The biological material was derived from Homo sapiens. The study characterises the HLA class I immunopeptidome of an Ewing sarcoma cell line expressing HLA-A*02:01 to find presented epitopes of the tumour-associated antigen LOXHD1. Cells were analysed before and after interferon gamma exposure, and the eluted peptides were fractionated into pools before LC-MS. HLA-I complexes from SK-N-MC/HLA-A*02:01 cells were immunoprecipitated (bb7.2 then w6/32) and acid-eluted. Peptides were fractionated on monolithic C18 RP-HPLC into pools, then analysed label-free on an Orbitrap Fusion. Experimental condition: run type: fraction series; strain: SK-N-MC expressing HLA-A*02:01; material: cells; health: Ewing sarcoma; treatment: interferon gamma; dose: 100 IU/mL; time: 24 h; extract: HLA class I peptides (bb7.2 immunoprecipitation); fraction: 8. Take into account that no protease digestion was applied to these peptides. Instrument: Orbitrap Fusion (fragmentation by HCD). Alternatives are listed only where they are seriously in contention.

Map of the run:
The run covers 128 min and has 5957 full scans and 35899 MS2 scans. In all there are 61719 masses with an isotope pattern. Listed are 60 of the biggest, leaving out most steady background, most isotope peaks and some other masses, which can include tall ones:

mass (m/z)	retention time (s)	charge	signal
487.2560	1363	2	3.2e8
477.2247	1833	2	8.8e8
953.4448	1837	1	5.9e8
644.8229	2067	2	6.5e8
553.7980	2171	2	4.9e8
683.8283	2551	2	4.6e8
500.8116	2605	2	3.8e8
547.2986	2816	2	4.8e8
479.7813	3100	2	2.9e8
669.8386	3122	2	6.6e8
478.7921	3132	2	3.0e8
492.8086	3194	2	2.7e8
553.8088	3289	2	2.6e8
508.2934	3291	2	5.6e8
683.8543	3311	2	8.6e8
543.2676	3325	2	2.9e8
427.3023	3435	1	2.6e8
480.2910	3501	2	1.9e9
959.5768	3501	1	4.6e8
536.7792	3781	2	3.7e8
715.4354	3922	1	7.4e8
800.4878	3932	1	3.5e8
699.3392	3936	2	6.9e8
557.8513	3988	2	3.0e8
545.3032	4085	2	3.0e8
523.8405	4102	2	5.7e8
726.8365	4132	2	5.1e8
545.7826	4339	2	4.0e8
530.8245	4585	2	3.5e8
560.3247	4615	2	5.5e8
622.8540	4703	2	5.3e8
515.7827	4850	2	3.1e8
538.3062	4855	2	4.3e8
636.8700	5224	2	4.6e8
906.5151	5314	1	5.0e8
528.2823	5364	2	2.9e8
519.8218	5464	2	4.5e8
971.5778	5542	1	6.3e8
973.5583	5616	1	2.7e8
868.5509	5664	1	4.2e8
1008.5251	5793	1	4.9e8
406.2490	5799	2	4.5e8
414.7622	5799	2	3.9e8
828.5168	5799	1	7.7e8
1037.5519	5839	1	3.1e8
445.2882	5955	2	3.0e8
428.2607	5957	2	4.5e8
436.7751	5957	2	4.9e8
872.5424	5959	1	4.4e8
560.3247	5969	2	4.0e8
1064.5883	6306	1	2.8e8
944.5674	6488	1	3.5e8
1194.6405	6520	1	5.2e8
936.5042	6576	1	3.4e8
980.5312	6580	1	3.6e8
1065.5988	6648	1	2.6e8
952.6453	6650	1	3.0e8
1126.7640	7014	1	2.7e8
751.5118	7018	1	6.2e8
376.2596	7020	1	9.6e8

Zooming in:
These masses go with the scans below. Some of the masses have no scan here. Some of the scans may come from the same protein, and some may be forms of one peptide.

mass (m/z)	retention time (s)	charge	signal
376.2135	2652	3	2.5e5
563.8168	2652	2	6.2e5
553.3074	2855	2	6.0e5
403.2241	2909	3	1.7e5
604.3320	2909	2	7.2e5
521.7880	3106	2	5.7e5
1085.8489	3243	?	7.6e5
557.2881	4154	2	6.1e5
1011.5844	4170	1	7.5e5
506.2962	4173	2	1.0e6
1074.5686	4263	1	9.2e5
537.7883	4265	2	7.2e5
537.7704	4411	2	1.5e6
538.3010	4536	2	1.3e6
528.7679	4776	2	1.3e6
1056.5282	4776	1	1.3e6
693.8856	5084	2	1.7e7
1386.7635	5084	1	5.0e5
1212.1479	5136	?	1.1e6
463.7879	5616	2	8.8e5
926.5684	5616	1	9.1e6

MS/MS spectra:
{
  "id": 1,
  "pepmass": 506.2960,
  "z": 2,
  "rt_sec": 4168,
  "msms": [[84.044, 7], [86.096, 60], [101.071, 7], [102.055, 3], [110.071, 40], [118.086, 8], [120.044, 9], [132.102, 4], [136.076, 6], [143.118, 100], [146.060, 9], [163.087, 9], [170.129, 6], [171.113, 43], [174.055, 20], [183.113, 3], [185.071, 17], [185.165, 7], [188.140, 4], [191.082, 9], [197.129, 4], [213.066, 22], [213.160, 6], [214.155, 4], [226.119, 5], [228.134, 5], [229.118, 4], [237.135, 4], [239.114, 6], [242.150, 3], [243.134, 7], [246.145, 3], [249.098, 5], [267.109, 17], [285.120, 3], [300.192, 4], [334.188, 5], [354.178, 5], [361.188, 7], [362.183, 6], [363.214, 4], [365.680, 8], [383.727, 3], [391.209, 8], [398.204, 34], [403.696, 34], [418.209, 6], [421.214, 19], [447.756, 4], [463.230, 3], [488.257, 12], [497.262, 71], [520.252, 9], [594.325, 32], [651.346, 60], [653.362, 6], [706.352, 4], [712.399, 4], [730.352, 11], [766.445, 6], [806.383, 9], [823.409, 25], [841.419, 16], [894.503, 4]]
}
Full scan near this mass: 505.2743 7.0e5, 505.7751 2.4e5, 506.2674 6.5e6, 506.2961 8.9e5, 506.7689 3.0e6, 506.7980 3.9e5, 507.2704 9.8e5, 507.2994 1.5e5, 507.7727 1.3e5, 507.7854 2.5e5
Likeliest peptide: VLSPQQLQV [strong]
From: Forkhead box protein P1 (FOXP1, Q9H334)
Explained peaks:
ion	m/z
imm Q-NH3	84.044
imm L/I	86.096
imm Q	101.071
y1	118.086
a2	185.165
b2	213.160
y2-H2O	228.134
y2-NH3	229.118
y2	246.145
b3	300.192
b6	653.362
y6	712.399
b7	766.445
b8	894.503

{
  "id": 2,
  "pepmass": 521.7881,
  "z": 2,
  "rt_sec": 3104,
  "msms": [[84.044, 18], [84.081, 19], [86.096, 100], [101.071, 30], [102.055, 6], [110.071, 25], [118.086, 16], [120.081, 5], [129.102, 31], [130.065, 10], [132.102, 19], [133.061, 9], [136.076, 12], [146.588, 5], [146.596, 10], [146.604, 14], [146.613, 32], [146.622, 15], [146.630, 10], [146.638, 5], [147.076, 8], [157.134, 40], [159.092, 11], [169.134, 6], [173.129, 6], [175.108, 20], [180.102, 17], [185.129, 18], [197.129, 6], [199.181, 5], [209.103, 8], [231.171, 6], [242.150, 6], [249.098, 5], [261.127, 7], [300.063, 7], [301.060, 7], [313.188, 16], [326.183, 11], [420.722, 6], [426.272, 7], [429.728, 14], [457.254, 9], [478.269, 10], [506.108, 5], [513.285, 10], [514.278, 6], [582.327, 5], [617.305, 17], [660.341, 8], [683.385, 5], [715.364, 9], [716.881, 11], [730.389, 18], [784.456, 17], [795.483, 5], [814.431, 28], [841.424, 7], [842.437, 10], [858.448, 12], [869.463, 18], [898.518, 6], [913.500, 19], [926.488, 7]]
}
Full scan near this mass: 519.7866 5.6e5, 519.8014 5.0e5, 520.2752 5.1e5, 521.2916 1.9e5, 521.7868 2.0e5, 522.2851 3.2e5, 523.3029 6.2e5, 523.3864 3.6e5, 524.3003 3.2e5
Likeliest peptide: ALQLYQHAV [very strong]
From: Vacuolar protein sorting-associated protein 4B (VPS4B, O75351)
Explained peaks:
ion	m/z
imm Q-NH3	84.044
imm L/I	86.096
imm Q	101.071
imm H	110.071
y1	118.086
imm Y	136.076
a2	157.134
b2	185.129
b3	313.188
y3	326.183
b4	426.272
y7 2+	429.728
y5	617.305
y6	730.389
y7-NH3	841.424
y7	858.448

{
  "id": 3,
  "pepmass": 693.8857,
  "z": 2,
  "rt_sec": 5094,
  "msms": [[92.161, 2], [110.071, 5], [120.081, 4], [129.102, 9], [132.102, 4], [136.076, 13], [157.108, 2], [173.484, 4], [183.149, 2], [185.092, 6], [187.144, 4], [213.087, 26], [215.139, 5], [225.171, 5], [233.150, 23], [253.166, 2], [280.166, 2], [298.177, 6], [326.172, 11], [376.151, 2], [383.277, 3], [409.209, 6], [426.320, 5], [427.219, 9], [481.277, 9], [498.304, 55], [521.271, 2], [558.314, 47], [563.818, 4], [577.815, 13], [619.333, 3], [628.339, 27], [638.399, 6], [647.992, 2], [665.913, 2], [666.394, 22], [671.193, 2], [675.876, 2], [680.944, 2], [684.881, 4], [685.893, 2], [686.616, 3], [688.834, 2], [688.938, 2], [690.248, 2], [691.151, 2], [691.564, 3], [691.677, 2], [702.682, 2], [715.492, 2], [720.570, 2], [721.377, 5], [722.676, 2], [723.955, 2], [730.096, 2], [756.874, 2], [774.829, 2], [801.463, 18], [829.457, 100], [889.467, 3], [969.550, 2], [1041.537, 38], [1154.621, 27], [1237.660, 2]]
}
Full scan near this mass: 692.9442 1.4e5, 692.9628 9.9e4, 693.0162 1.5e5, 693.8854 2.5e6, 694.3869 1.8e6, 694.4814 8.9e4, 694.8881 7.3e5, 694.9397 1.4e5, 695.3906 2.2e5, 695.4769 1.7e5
Likeliest peptide: RILDPAYPDITL [very strong]
From: Ubiquitin conjugation factor E4 B (UBE4B, O95155)
Explained peaks:
ion	m/z
y1	132.102
imm Y	136.076
internal DP-CO	185.092
internal DP	213.087
y2-H2O	215.139
y2	233.150
b2-NH3	253.166
internal LDP	326.172
internal YPD	376.151
b3	383.277
internal PDIT	427.219
b4-NH3	481.277
b4	498.304
b9 2+	521.271
y5	558.314
b10 2+	577.815
b11-H2O 2+	619.333
b11 2+	628.339
a6	638.399
b6	666.394
p-H2O 2+	684.881
y6	721.377
a7	801.463
b7	829.457
y8	889.467
b9	1041.537
b10	1154.621
b11-H2O	1237.660

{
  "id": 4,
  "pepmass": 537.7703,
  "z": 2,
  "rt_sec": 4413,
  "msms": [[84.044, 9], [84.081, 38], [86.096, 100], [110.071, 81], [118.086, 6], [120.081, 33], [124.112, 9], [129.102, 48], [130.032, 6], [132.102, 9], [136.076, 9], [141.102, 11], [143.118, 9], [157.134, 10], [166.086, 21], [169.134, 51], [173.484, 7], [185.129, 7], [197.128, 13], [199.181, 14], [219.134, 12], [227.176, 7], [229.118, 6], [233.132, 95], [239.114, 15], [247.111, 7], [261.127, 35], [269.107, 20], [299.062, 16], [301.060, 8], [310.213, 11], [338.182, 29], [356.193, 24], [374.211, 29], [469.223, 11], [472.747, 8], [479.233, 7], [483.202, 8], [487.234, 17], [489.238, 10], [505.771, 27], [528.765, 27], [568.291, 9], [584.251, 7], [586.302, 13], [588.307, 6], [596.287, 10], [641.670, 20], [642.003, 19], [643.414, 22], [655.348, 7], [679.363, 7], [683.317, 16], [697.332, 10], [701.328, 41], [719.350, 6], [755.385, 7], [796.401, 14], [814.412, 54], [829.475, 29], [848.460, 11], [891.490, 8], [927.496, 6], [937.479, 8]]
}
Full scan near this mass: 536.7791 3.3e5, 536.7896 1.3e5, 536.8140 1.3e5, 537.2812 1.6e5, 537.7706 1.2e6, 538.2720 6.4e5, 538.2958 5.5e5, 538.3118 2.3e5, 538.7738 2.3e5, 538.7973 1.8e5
Likeliest peptide: M[+15.9949]LLDVMHTV [very strong]
From: Poly(A)-specific ribonuclease PARN (PARN, O95453)
Explained peaks:
ion	m/z
imm L/I	86.096
imm H	110.071
y1	118.086
b2-CH4SO	197.128
internal LL-CO	199.181
y2	219.134
internal LL	227.176
internal LD	229.118
a2	233.132
internal HT	239.114
b2	261.127
internal MH	269.107
b3-CH4SO	310.213
y3-H2O	338.182
y3	356.193
b3	374.211
y4-H2O	469.223
b8 2+	479.233
internal DVMH	483.202
y4	487.234
b4	489.238
p-CH4SO 2+	505.771
p-H2O 2+	528.765
y5-H2O	568.291
y5	586.302
b5	588.307
b6-CH4SO	655.348
y6-H2O	683.317
y6	701.328
b6	719.350
y7-H2O	796.401
y7	814.412
y8	927.496

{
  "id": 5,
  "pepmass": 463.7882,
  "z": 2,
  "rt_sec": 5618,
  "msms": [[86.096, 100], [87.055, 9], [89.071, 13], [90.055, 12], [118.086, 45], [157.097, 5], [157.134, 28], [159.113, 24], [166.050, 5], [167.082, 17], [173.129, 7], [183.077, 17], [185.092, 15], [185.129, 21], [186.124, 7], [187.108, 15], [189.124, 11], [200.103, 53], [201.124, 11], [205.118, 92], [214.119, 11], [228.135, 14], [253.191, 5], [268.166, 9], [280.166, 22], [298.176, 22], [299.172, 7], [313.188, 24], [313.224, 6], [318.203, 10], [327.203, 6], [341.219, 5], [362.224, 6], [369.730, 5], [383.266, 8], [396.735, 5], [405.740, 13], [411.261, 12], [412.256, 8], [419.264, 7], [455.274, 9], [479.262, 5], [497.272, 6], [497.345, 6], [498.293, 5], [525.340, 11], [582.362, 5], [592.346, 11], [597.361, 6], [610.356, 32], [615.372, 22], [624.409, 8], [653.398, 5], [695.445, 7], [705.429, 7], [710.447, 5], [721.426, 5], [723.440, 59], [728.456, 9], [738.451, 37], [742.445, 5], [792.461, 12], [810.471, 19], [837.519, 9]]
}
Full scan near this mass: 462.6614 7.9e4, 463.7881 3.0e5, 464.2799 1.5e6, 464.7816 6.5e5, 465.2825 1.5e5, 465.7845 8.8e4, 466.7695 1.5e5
Likeliest peptide: ALLGGLVNVA [strong]
From: Progestin and adipoQ receptor family member 4 (PAQR4, Q8N4S7)
Explained peaks:
ion	m/z
imm L/I	86.096
imm N	87.055
y1	90.055
a2	157.134
b2	185.129
y2	189.124
internal LGG	228.135
internal VNV	313.188
internal LVN	327.203
internal LLGG	341.219
b5	412.256
p-NH3 2+	455.274
a6	497.345
y5-NH3	498.293
b6	525.340
b7	624.409
b8-NH3	721.426
b8	738.451
y8	742.445
b9	837.519

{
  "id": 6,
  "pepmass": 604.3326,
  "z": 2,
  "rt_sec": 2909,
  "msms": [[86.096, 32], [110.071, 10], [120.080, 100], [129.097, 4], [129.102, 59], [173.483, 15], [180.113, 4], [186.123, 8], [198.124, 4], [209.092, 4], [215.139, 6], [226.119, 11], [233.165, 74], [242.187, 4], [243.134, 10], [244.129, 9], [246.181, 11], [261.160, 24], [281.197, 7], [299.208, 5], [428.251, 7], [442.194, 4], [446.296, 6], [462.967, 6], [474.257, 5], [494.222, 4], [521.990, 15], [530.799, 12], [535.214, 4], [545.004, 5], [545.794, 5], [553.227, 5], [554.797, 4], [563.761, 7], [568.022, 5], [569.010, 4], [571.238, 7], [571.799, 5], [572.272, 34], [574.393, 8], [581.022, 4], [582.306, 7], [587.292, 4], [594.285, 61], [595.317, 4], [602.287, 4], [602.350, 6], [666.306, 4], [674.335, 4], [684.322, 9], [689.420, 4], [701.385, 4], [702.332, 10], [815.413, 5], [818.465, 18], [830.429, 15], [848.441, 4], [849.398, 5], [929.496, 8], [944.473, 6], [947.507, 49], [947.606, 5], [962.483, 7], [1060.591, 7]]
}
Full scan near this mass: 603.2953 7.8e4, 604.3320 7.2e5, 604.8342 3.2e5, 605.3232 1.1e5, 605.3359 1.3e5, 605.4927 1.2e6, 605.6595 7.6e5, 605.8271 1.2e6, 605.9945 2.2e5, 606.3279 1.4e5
Likeliest peptide: FLEEDKSLKV [very strong]
From: Anillin (ANLN, Q9NQW6)
Explained peaks:
ion	m/z
imm L/I	86.096
imm F	120.080
internal LE-CO	215.139
a2	233.165
internal LK	242.187
internal LE	243.134
internal DK	244.129
y2	246.181
b2	261.160
y4	446.296
y8 2+	474.257
y9 2+	530.799
b9 2+	545.794
y5	574.393
y6	689.420
y7	818.465
b7	849.398
y8-H2O	929.496
b8-H2O	944.473
y8	947.507
b8	962.483
y9	1060.591

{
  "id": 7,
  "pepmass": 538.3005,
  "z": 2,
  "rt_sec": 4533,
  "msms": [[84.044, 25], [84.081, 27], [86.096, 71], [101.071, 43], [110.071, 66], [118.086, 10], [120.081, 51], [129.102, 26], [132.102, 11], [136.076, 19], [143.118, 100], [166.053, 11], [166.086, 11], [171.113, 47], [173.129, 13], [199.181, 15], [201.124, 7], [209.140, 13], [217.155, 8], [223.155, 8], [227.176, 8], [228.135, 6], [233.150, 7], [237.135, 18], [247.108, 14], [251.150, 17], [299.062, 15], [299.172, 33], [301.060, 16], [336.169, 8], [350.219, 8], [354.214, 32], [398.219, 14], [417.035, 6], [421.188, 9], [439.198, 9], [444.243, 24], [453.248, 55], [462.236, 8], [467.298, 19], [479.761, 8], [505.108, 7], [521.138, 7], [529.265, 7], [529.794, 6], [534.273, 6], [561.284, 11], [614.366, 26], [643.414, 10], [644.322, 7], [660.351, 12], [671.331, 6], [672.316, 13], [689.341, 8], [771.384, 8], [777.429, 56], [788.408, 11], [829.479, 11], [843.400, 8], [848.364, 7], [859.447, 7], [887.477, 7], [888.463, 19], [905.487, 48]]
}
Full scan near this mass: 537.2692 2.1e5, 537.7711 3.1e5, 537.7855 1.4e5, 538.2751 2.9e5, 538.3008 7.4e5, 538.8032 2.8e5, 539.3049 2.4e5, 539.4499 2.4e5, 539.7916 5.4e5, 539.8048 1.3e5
Likeliest peptide: AVQYFLHVV [very strong]
From: Vacuolar protein sorting-associated protein 4B (VPS4B, O75351)
Explained peaks:
ion	m/z
imm Q-NH3	84.044
imm L/I	86.096
imm Q	101.071
imm H	110.071
y1	118.086
imm F	120.081
imm Y	136.076
a2	143.118
b2	171.113
internal HV-CO	209.140
y2	217.155
internal LH-CO	223.155
internal VQ	228.135
internal HV	237.135
internal LH	251.150
b3	299.172
internal LHV	350.219
y3	354.214
internal FLH	398.219
internal QYF	439.198
y7 2+	453.248
b4	462.236
y4	467.298
b8 2+	479.761
internal YFLH	561.284
y5	614.366
y6	777.429
b7	859.447
y7-NH3	888.463
y7	905.487

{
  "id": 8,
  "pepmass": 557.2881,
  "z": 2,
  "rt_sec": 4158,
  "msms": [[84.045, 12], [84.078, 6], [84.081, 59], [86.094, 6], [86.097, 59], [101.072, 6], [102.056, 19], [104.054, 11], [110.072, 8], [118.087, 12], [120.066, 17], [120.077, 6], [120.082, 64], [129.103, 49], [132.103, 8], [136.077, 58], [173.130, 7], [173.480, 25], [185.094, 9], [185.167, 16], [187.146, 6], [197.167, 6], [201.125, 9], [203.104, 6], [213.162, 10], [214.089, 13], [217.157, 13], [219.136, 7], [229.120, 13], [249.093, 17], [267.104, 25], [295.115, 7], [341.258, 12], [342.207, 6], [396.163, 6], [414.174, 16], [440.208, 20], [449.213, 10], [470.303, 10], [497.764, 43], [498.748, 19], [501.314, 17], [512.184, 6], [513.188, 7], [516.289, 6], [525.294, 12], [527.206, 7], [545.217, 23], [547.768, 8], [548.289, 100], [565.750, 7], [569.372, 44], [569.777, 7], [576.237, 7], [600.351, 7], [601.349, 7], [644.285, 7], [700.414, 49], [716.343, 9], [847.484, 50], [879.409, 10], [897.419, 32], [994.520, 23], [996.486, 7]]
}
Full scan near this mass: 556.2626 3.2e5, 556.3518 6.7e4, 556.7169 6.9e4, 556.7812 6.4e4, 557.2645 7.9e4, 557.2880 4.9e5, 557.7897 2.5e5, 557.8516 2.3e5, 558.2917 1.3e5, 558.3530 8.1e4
Likeliest peptide: KLVEVMFM[+15.9949]T [very strong]
From: Ubiquitin conjugation factor E4 B (UBE4B, O95155)
Explained peaks:
ion	m/z
imm E-H2O	84.045
imm K-NH3	84.081
imm L/I	86.097
y1-H2O	102.056
imm M	104.054
y1	120.066
imm F	120.082
internal LV-CO	185.167
internal VE-CO	201.125
y2-CH4SO	203.104
internal LV	213.162
internal VE	229.120
y2-H2O	249.093
y2	267.104
internal FM[+15.9949]	295.115
b3	341.258
internal LVE	342.207
y3-H2O	396.163
y3	414.174
b4	470.303
b8 2+	497.764
p-CH4SO 2+	525.294
y4-H2O	527.206
y4	545.217
p-H2O 2+	548.289
b5	569.372
y5	644.285
b6	700.414
b7	847.484
b8	994.520

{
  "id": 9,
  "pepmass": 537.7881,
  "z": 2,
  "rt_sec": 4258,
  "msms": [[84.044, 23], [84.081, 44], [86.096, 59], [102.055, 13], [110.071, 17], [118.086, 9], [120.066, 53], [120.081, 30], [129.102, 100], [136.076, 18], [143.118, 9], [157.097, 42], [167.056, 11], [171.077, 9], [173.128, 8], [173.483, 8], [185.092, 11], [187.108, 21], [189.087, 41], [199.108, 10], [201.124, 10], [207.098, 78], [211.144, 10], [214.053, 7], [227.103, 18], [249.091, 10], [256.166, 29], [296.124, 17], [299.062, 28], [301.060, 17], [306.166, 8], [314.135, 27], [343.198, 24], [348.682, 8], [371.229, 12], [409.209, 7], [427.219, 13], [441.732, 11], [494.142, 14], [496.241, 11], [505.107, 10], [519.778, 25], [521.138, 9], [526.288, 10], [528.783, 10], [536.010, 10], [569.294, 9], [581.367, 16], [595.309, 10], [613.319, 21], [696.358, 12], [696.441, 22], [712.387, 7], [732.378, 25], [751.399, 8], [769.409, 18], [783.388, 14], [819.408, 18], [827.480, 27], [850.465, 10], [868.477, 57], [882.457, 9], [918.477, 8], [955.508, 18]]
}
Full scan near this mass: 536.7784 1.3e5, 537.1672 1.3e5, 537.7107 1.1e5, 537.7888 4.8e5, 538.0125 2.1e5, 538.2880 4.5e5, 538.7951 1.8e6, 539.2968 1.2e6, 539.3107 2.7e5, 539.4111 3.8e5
Likeliest peptide: GVVSPESLVST [very strong]
From: Anillin (ANLN, Q9NQW6)
Explained peaks:
ion	m/z
imm E-H2O	84.044
imm L/I	86.096
y1-H2O	102.055
y1	120.066
a2	129.102
b2	157.097
internal SL-CO	173.128
internal SP	185.092
internal VS	187.108
y2-H2O	189.087
internal PE-CO	199.108
internal SL	201.124
y2	207.098
internal PE	227.103
b3	256.166
internal SPE-H2O	296.124
y3	306.166
internal SPE	314.135
b4	343.198
internal PESL	427.219
internal PESLV	526.288
p-H2O 2+	528.783
b6	569.294
internal PESLVS	613.319
y7	732.378
b8-H2O	751.399
b8	769.409
y8	819.408
b9-H2O	850.465
b9	868.477
y9	918.477
b10	955.508

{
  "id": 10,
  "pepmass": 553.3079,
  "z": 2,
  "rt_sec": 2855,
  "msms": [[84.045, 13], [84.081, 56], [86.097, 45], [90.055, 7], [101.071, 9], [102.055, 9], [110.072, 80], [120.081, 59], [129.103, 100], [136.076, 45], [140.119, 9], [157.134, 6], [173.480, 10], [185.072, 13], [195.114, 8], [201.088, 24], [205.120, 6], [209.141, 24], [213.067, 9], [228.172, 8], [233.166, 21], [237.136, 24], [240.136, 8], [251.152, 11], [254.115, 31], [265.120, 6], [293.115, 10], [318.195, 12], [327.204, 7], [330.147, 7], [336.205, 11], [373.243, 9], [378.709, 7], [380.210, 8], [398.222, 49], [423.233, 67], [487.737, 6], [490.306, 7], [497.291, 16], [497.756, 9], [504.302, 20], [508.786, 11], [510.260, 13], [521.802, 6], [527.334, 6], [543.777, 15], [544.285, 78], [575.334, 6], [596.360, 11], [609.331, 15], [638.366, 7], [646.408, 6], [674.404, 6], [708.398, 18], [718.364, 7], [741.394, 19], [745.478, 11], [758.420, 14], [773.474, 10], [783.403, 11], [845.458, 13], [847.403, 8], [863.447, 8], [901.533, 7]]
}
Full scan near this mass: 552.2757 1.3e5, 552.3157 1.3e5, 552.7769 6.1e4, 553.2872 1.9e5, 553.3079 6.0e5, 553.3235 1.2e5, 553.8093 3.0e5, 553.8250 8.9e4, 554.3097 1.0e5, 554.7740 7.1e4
Likeliest peptide: FLHVVKYEA [very strong]
From: Vacuolar protein sorting-associated protein 4B (VPS4B, O75351)
Explained peaks:
ion	m/z
imm E-H2O	84.045
imm K-NH3	84.081
imm L/I	86.097
y1	90.055
imm E	102.055
imm H	110.072
imm F	120.081
imm Y	136.076
y2-H2O	201.088
internal HV-CO	209.141
internal VK	228.172
a2	233.166
internal HV	237.136
internal LH	251.152
internal YE-CO	265.120
internal YE	293.115
internal HVV	336.205
b3-H2O	380.210
b3	398.222
y7 2+	423.233
internal VVKY	490.306
b4	497.291
b8 2+	508.786
y4	510.260
b5	596.360
y5	609.331
y6	708.398
y7	845.458

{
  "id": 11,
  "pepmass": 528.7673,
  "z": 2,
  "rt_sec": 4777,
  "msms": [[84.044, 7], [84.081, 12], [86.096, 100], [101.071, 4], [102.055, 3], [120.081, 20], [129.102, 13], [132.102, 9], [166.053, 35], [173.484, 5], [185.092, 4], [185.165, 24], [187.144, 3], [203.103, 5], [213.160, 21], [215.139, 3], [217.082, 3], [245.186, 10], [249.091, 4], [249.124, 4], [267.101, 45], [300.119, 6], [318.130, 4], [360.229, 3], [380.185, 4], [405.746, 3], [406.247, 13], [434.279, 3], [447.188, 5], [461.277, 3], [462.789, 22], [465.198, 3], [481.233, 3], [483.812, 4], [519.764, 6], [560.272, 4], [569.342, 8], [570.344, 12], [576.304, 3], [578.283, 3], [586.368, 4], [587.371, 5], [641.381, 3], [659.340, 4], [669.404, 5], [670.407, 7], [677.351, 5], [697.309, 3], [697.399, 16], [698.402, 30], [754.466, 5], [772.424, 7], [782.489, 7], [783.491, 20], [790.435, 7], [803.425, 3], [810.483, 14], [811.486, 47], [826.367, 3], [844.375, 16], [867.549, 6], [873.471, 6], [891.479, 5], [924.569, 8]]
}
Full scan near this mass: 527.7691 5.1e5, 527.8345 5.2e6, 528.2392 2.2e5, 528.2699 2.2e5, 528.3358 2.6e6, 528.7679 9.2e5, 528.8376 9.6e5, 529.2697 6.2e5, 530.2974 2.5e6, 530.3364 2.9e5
Likeliest peptide: VLFTDTITM[+15.9949] [very strong]
From: Rapamycin-insensitive companion of mTOR (RICTOR, Q6R327)
Explained peaks:
ion	m/z
imm L/I	86.096
y1-CH4SO	102.055
imm F	120.081
y1	166.053
a2	185.165
internal TI-CO	187.144
y2-CH4SO	203.103
b2	213.160
internal TI	215.139
internal TD	217.082
y2-H2O	249.091
internal FT	249.124
y2	267.101
internal TDT-H2O	300.119
internal TDT	318.130
b3	360.229
y3	380.185
b4	461.277
internal FTDT	465.198
y4	481.233
p-H2O 2+	519.764
b5	576.304
b6-H2O	659.340
b6	677.351
y6	697.309
b7-H2O	772.424
b7	790.435
y7-H2O	826.367
y7	844.375
b8-H2O	873.471
b8	891.479

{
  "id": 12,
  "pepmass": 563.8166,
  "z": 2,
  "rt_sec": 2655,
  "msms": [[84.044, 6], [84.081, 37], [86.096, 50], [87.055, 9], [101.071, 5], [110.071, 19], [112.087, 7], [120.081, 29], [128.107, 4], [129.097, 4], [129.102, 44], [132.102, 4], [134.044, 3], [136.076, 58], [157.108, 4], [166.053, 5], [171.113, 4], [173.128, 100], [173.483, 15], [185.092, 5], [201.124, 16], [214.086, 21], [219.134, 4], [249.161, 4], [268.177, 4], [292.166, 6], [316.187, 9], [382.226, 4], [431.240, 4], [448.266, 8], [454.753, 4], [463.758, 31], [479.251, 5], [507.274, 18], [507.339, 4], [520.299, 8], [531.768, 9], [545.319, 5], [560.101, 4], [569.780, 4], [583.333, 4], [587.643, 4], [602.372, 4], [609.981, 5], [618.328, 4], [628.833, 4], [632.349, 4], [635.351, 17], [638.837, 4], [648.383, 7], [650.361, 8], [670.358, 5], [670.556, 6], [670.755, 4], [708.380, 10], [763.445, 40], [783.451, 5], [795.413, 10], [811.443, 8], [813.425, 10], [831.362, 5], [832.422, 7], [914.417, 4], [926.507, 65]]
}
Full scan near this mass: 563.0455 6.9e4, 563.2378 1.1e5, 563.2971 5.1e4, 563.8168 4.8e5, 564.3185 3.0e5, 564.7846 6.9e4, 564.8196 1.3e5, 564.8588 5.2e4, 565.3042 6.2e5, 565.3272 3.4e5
Likeliest peptide: SLYKRYPSL [very strong]
From: SWI/SNF-related matrix-associated actin-dependent regulator of chromatin subfamily B member 1 (SMARCB1, Q12824)
Explained peaks:
ion	m/z
imm K-NH3	84.081
imm L/I	86.096
imm R-NH3	112.087
y1	132.102
imm Y	136.076
a2	173.128
internal PS	185.092
b2	201.124
y2	219.134
internal YK	292.166
y3	316.187
y6 2+	382.226
internal YKR	448.266
b7 2+	454.753
y7 2+	463.758
y4	479.251
y8 2+	520.299
internal KRYP	545.319
y5-NH3	618.328
y5	635.351
b5	648.383
y6	763.445
a6	783.451
b6	811.443
y7	926.507

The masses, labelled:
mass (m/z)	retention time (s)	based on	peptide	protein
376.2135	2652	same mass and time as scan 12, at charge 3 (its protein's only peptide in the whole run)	SLYKRYPSL	SMARCB1 (rests on one peptide)
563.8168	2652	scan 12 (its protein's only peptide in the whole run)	SLYKRYPSL	SMARCB1 (rests on one peptide)
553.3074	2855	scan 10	FLHVVKYEA	VPS4B
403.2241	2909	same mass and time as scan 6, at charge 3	FLEEDKSLKV	ANLN
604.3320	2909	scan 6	FLEEDKSLKV	ANLN
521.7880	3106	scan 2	ALQLYQHAV	VPS4B
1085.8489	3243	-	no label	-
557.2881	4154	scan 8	KLVEVMFM[+15.9949]T	UBE4B
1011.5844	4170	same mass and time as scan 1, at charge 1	VLSPQQLQV	FOXP1
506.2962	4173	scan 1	VLSPQQLQV	FOXP1
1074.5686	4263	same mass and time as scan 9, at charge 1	GVVSPESLVST	ANLN
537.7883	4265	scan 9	GVVSPESLVST	ANLN
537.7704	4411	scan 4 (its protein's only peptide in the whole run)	M[+15.9949]LLDVMHTV	PARN (rests on one peptide)
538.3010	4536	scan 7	AVQYFLHVV	VPS4B
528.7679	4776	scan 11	VLFTDTITM[+15.9949]	RICTOR
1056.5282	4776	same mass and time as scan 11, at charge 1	VLFTDTITM[+15.9949]	RICTOR
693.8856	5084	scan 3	RILDPAYPDITL	UBE4B
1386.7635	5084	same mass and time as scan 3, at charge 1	RILDPAYPDITL	UBE4B
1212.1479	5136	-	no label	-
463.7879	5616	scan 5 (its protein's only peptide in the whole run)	ALLGGLVNVA	PAQR4 (rests on one peptide)
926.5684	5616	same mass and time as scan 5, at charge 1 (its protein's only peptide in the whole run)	ALLGGLVNVA	PAQR4 (rests on one peptide)

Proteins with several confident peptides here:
- Scans 2, 7 and 10: 3 peptides of Vacuolar protein sorting-associated protein 4B (VPS4B, O75351). These scans cover residues 30-49 of its 444 residues.
- Scans 3 and 8: 2 peptides of Ubiquitin conjugation factor E4 B (UBE4B, O95155). These scans cover residues 856-867 and 933-941 of its 1302 residues.
- Scans 6 and 9: 2 peptides of Anillin (ANLN, Q9NQW6). These scans cover residues 525-534 and 618-628 of its 1124 residues.